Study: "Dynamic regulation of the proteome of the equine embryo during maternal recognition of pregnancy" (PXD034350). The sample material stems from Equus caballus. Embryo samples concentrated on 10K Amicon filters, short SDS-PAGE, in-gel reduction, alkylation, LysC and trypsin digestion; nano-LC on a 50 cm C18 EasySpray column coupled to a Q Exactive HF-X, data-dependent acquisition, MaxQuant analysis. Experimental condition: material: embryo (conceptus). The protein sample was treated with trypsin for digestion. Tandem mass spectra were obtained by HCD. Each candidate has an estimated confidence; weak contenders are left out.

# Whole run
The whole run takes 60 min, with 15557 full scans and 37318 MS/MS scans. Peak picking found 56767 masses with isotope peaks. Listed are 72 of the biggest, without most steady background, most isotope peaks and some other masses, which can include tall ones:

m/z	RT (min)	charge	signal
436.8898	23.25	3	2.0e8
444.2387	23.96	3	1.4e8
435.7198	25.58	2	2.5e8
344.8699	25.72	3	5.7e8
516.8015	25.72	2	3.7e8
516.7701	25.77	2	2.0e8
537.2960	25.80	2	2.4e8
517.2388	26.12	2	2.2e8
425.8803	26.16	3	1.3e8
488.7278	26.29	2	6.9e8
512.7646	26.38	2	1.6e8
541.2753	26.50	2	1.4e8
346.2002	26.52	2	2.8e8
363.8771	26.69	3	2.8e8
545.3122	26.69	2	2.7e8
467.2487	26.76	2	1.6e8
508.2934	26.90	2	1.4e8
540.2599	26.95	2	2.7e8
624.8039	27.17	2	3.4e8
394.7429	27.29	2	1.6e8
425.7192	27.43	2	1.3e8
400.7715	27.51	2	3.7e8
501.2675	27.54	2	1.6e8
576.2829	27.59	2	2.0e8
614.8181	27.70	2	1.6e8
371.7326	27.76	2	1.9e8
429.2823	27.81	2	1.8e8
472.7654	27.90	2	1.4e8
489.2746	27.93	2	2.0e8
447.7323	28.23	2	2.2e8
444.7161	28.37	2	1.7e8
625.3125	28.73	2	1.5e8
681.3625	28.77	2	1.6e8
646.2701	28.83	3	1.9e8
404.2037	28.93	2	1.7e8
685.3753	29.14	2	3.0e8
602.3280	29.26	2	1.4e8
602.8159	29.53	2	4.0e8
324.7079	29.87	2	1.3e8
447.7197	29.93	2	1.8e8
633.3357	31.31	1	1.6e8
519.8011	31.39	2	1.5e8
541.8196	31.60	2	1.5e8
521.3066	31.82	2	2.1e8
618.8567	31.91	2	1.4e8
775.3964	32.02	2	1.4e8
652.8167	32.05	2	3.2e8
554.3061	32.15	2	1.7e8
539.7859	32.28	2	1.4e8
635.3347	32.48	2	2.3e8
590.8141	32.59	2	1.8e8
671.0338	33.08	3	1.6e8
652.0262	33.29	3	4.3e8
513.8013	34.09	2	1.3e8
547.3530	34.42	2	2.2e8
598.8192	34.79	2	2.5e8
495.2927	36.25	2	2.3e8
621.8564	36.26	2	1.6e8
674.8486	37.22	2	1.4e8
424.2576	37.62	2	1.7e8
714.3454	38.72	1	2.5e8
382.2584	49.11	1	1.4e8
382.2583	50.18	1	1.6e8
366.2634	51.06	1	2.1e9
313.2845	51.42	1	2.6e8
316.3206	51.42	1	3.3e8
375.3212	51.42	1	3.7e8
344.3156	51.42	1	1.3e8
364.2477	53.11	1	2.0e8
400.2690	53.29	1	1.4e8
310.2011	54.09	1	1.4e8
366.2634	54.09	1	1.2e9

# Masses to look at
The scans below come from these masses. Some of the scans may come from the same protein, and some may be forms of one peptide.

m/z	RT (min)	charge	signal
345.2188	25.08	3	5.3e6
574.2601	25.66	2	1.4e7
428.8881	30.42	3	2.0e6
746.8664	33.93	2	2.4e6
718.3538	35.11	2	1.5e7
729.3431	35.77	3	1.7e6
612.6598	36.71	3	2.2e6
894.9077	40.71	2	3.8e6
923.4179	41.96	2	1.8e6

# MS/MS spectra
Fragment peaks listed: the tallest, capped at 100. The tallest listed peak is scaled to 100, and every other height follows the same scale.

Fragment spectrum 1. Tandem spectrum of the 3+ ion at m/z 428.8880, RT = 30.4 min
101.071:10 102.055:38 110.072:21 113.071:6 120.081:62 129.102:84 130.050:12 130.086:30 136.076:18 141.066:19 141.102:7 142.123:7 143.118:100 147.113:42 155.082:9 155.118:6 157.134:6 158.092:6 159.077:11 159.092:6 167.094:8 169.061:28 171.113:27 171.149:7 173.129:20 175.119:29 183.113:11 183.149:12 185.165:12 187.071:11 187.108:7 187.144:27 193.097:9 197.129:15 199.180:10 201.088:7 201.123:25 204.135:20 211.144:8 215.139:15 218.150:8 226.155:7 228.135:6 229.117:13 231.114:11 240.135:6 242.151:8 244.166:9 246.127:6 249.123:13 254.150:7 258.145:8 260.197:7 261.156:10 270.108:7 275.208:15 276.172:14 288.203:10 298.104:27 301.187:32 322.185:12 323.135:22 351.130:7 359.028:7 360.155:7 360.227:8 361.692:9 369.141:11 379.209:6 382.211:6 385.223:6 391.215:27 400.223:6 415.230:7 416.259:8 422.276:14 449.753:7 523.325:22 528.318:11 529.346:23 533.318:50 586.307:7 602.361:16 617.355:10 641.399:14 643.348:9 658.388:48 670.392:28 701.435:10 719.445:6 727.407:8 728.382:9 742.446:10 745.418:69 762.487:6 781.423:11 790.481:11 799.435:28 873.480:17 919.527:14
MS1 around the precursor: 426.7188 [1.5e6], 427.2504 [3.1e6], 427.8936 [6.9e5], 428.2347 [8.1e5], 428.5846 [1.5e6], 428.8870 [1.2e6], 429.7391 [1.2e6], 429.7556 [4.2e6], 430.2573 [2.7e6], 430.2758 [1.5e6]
Candidate peptides:
1. EGEAVEFTFKK [0.99]
Identified fragments:
a1+	102.055
Imm-F	120.081
y1-H2O+	129.102
y1-NH3+	130.086
y1+	147.113
a2+	159.077
b2-H2O+	169.061
b2+	187.071
y2+	275.208
b3-H2O+	298.104
b4-H2O+	369.141
y6-H2O++	391.215
y6++	400.223
y3+	422.276
y7++	449.753
y4+	523.325
y5+	670.392
y6-H2O+	781.423
y6+	799.435

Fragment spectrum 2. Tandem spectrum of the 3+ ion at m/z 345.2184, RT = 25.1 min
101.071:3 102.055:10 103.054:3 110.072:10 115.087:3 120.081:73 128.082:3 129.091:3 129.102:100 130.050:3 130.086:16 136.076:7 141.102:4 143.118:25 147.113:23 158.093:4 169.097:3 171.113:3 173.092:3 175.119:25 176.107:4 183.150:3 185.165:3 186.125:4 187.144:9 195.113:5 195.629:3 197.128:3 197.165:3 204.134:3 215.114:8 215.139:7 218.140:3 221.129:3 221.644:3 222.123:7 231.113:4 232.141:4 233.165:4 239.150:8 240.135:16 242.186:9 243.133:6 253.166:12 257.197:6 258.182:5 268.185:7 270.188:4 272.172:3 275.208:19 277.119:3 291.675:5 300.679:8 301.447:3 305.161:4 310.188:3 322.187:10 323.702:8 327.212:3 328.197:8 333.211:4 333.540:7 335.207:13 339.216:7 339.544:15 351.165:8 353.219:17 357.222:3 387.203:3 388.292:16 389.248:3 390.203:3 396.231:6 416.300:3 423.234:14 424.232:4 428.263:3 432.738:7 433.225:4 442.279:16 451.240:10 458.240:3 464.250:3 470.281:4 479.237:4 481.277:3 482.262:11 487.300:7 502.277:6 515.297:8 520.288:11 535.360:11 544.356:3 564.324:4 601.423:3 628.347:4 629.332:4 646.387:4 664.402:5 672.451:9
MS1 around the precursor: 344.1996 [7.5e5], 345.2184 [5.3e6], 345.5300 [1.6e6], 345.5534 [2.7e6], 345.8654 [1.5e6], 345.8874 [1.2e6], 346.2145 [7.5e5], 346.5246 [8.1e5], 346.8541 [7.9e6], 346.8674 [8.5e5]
Candidate peptides:
1. QKLEFLKK [0.99]
Identified fragments:
a1+	101.071
Imm-E	102.055
b2-H2O++	120.081
y1-H2O+	129.102
y1-NH3+	130.086
y1+	147.113
b2-H2O+	239.150
b2-NH3+	240.135
y2-H2O+	257.197
y2-NH3+	258.182
y4++	268.185
y2+	275.208
y5-H2O++	323.702
precursor-H2O+++	339.216
precursor-NH3+++	339.544
b3-NH3+	353.219
y3+	388.292
y6++	389.248
internal LEF	390.203
b4-H2O+	481.277
b4-NH3+	482.262
y4+	535.360
b5-H2O+	628.347
b5-NH3+	629.332
y5-H2O+	646.387
y5+	664.402

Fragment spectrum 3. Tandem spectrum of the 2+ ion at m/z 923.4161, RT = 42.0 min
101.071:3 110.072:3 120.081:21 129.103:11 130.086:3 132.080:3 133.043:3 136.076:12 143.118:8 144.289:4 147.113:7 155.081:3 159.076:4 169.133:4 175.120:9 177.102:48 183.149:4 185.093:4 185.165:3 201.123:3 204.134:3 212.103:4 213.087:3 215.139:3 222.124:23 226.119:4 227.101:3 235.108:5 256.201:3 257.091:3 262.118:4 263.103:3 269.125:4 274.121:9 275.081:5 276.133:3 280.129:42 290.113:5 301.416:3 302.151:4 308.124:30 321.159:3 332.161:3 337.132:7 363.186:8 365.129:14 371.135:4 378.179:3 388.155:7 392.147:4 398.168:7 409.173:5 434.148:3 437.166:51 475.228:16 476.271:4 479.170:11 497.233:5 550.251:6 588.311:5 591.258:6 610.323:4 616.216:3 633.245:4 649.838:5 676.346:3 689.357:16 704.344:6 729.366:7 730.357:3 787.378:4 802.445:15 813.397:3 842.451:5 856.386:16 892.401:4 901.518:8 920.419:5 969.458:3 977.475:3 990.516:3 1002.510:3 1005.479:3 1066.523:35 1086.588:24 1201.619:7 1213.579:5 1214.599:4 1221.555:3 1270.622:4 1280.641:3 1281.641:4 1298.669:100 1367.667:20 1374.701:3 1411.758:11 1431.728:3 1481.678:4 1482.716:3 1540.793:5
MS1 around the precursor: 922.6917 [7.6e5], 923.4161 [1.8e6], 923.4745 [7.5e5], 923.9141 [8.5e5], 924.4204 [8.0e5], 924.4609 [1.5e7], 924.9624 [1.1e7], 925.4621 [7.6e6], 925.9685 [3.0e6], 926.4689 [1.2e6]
Candidate peptides:
1. [Carbamidomethyl]-FC[Carbamidomethyl]NPGFPIGC[Carbamidomethyl]YITDK [0.90]
Identified fragments:
Imm-F	120.081
y1-H2O+	129.103
y1-NH3+	130.086
Imm-C(cam)	133.043
Imm-Y	136.076
y1+	147.113
a1+	177.102
internal NPG	269.125
internal PGF	302.151
a2+	337.132
y3+	363.186
b2+	365.129
y4+	476.271
b3+	479.170
internal PIGC[Carbamidomethyl]Y	591.258
b5-NH3+	616.216
b5+	633.245
internal PIGC[Carbamidomethyl]YI	704.344
y7+	856.386
y9+	1066.523
y10+	1213.579
y11+	1270.622
y12+	1367.667

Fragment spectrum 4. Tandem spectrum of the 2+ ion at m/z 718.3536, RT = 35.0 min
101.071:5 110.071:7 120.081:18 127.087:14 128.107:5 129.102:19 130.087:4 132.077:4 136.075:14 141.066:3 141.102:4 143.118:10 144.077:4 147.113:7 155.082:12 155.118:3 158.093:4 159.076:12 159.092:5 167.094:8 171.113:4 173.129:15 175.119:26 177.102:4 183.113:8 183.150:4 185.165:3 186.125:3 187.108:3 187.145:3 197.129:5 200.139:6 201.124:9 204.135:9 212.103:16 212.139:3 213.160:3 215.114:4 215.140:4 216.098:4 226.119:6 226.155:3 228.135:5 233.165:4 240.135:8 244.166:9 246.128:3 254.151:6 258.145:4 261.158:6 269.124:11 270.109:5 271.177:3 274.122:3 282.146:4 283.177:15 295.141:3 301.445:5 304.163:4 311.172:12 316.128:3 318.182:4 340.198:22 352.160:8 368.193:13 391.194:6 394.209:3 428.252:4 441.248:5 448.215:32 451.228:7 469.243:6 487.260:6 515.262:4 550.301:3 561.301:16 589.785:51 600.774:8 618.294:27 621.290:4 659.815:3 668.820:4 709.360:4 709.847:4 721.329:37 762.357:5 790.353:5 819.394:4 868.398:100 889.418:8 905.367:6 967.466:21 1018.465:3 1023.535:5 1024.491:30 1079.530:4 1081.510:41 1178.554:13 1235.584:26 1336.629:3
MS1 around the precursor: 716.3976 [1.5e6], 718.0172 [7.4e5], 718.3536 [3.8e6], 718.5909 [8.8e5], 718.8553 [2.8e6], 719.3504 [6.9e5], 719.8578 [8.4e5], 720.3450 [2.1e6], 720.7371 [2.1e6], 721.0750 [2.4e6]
Candidate peptides:
1. VTGPGGVFC[Carbamidomethyl]IGSER [0.99]
Identified fragments:
Imm-F	120.081
internal GP-CO	127.087
internal TG-H2O	141.066
internal IG-CO	143.118
internal GP	155.082
y1-NH3+	158.093
internal TG	159.076
internal IG	171.113
a2+	173.129
y1+	175.119
b2-H2O+	183.113
b2+	201.124
internal GPG	212.103
b3-H2O+	240.135
internal C[Carbamidomethyl]I-CO	246.128
b3+	258.145
internal GPGG	269.124
internal C[Carbamidomethyl]I	274.122
y2+	304.163
internal PGGV	311.172
y3+	391.194
b5-H2O+	394.209
a6+	441.248
y4+	448.215
b6-H2O+	451.228
b6+	469.243
b7-H2O+	550.301
y5+	561.301
y11++	589.785
y12++	618.294
y13-H2O++	659.815
y13++	668.820
precursor-NH3++	709.847
y6+	721.329
y7+	868.398
y8+	967.466
y9+	1024.491
y10+	1081.510
y11+	1178.554
y12+	1235.584
y13+	1336.629

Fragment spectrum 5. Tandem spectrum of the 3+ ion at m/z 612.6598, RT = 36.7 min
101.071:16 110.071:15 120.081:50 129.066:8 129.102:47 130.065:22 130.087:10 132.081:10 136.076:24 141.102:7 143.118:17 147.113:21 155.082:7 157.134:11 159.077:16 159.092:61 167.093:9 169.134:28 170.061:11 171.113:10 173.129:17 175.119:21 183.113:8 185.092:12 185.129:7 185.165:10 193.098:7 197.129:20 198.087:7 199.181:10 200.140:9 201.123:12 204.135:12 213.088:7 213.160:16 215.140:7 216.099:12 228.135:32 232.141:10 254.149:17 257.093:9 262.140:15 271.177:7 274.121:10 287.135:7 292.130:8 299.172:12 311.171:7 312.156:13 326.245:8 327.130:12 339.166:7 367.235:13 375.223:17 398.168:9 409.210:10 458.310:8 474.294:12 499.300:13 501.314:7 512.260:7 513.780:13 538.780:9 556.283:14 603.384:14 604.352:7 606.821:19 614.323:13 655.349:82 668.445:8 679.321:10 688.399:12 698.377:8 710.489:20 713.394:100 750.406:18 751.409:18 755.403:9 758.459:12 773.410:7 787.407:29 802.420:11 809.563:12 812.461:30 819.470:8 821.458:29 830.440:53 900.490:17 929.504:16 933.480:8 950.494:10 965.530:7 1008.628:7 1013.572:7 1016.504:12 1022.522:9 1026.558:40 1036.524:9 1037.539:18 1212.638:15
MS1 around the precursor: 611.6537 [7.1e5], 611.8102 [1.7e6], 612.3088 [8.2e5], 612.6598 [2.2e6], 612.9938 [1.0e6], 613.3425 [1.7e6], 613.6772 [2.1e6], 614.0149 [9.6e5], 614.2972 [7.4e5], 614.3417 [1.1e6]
Candidate peptides:
1. AGVALDPPVDVFVH[Carbamidomethyl]QSK [0.70]
2. something unlisted [0.30]
Identified fragments:
a2+	101.071
Imm-H	110.071
Imm-F	120.081
b2+	129.066
y1-H2O+	129.102
y1-NH3+	130.087
y1+	147.113
a3+	200.140
b3+	228.135
a4+	271.177
b4+	299.172
internal PVD	312.156
internal DPPV	409.210
y4+	556.283
y10++	606.821
y5+	655.349
y6+	802.420
y8+	1016.504
y10+	1212.638

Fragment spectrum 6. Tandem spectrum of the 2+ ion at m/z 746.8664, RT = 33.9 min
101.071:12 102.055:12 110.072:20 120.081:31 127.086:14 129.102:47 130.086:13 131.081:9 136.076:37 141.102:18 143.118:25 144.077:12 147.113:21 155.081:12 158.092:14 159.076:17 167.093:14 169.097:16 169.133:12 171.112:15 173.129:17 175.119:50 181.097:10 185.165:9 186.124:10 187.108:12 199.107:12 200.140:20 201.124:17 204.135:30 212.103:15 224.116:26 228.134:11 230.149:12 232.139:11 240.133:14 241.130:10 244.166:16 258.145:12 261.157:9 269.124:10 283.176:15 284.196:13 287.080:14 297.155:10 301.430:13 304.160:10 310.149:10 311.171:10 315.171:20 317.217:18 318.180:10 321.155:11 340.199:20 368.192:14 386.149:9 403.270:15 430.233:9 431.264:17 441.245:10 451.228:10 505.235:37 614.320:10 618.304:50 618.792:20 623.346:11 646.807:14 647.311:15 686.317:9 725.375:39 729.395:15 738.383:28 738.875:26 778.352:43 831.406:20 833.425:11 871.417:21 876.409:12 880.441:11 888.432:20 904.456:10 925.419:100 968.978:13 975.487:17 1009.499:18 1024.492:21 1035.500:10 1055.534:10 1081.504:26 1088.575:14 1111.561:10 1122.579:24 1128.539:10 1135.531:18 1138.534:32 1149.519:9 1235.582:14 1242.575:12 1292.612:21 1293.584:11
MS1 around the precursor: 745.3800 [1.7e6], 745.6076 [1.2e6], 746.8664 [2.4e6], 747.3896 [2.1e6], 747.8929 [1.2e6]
Against scan 4, the neutral mass is about 57.03 Da heavier. Recurring here: that scan's b2+, b3+ and y1+. Shifted by that mass: that scan's y4+ to 505.235, y6+ to 778.352, y7+ to 925.419, y8+ to 1024.492, y9+ to 1081.504.
Candidate peptides:
1. VTGPGGVFC[Carbamidomethyl]IGSE[Carbamidomethyl]R [0.65]
2. something unlisted [0.35]
Identified fragments:
Imm-F	120.081
y1-NH3+	158.092
a2+	173.129
y1+	175.119
b2+	201.124
internal GPG	212.103
a3+	230.149
b3-H2O+	240.133
b3+	258.145
internal GPGG	269.124
internal PGGV	311.171
b6-H2O+	451.228
y4+	505.235
y11++	618.304
y12++	646.807
y12++ 13C	647.311
y6+	778.352
y7+	925.419
y8+	1024.492
y9+	1081.504
y10+	1138.534
y11+	1235.582
y12+	1292.612

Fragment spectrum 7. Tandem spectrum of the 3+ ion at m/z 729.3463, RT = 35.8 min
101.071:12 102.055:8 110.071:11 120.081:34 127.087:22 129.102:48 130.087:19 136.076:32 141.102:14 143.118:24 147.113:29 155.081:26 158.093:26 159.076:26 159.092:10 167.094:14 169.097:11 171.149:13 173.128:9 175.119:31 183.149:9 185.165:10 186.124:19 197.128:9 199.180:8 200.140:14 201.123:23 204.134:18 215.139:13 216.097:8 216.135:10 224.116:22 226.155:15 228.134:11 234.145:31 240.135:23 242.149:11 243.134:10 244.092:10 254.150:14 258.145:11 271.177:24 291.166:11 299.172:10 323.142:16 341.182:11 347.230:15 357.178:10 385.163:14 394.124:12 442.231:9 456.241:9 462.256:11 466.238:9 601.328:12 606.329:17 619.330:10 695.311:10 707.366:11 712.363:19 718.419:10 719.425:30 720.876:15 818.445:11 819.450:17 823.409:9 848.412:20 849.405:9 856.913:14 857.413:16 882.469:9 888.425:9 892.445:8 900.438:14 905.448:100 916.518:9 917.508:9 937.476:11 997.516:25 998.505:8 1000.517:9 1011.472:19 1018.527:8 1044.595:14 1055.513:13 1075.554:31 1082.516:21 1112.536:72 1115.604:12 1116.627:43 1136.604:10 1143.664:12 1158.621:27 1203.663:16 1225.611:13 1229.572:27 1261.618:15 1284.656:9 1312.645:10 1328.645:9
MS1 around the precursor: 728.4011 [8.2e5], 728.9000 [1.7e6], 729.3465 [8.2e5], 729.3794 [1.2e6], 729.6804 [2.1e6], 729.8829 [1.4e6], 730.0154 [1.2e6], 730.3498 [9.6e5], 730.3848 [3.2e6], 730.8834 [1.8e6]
Candidate peptides:
1. GSLESPATDVFAYTEEGEKR [0.90]
Identified fragments:
Imm-E	102.055
Imm-F	120.081
Imm-Y	136.076
y1-NH3+	158.093
y1+	175.119
b3-H2O+	240.135
b3+	258.145
y7+	848.412
y15++	856.913
y15++ 13C	857.413
y16++	900.438
y8+	1011.472
y9+	1082.516
y10+	1229.572
y11+	1328.645

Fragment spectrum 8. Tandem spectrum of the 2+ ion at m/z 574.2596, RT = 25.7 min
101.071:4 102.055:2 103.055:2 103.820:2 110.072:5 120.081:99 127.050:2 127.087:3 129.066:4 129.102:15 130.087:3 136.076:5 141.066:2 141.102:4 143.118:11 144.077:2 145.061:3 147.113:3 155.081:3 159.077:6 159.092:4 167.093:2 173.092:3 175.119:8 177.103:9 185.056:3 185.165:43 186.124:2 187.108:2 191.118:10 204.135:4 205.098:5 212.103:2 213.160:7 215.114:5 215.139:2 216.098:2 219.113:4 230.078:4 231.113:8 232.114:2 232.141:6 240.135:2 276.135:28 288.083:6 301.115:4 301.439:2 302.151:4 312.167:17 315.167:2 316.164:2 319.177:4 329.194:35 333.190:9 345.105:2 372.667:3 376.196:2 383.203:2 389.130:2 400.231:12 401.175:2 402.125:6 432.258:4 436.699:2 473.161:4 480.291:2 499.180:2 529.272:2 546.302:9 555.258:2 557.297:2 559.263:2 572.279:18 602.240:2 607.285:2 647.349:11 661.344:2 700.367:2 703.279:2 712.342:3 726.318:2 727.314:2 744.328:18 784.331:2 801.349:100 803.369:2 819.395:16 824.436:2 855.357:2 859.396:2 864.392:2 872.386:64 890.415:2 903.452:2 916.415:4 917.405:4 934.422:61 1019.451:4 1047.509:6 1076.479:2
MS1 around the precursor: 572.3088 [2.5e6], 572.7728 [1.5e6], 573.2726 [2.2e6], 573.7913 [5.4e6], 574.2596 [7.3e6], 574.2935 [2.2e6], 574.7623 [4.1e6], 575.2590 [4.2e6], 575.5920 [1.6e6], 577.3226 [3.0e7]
Candidate peptides: unassigned

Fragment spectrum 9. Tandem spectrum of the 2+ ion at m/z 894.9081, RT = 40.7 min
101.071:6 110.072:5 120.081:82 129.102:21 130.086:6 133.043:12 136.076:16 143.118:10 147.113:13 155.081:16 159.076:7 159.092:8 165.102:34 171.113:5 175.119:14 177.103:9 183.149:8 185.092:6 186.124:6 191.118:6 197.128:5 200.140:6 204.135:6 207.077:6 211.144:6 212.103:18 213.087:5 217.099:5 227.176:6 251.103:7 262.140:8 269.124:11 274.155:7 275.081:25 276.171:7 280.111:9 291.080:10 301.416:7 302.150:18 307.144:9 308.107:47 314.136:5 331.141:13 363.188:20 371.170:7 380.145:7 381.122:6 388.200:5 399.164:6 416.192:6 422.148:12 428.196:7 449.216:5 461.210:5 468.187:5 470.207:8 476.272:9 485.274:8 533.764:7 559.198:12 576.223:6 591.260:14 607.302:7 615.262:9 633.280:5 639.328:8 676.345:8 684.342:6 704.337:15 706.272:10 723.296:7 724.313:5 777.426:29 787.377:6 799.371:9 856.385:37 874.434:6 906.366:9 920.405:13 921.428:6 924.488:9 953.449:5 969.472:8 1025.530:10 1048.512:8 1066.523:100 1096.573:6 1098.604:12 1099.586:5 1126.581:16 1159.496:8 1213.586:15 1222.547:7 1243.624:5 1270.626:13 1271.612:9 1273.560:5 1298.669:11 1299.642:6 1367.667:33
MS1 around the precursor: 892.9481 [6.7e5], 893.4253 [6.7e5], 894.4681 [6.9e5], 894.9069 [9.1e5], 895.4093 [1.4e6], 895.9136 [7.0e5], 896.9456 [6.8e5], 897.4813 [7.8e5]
Compared with scan 3, this peptide measures about 57.02 Da lighter. The peaks in common include that scan's y1+, y3+, y4+, y7+, y9+, y10+, y11+ and y12+. Moved by the same mass: that scan's b2+ to 308.107, b3+ to 422.148, b5+ to 576.223.
Candidate peptides:
1. FC[Carbamidomethyl]NPGFPIGC[Carbamidomethyl]YITDK [0.99]
Identified fragments:
Imm-F	120.081
y1-H2O+	129.102
y1-NH3+	130.086
Imm-C(cam)	133.043
Imm-Y	136.076
internal IG-CO	143.118
y1+	147.113
internal PG	155.081
internal IG	171.113
internal PI-CO	183.149
internal PI	211.144
internal NP	212.103
y2+	262.140
internal NPG	269.124
internal C[Carbamidomethyl]N	275.081
a2+	280.111
internal PGF	302.150
b2+	308.107
internal IGC[Carbamidomethyl]	331.141
y3+	363.188
internal GC[Carbamidomethyl]Y	381.122
internal NPGF	416.192
b3+	422.148
internal PIGC[Carbamidomethyl]	428.196
y4+	476.272
y9++	533.764
b5-NH3+	559.198
b5+	576.223
internal PIGC[Carbamidomethyl]Y	591.260
y10++	607.302
y5+	639.328
y12++	684.342
b6-NH3+	706.272
b6+	723.296
y6+	799.371
y7+	856.385
y8+	969.472
y9-H2O+	1048.512
y9+	1066.523
y10+	1213.586
y11+	1270.626
y12+	1367.667

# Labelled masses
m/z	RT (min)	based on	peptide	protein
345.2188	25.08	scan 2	QKLEFLKK	TM9SF2
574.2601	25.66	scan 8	unlabelled	-
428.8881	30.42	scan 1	EGEAVEFTFKK	LIN28A
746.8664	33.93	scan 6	VTGPGGVFC[Carbamidomethyl]IGSE[Carbamidomethyl]R (uncertain)	LIN28A, if the peptide is right
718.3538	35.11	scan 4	VTGPGGVFC[Carbamidomethyl]IGSER	LIN28A
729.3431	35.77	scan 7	GSLESPATDVFAYTEEGEKR	PSMD12
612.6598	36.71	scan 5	AGVALDPPVDVFVH[Carbamidomethyl]QSK (uncertain)	LIN28A, if the peptide is right
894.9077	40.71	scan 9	FC[Carbamidomethyl]NPGFPIGC[Carbamidomethyl]YITDK	TM9SF2
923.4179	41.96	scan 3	[Carbamidomethyl]-FC[Carbamidomethyl]NPGFPIGC[Carbamidomethyl]YITDK	TM9SF2

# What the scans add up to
- Scans 1 and 4: 2 peptides of Protein lin-28 homolog A (LIN28A, F7DH54). These scans cover residues 85-95 and 105-118 of its 205 residues. Scans 5 and 6 may belong here too.
- Scans 2, 3 and 9: 2 peptides of Transmembrane 9 superfamily member (TM9SF2, A0A3Q2KZ08). These scans cover residues 137-144 and 173-187 of its 670 residues.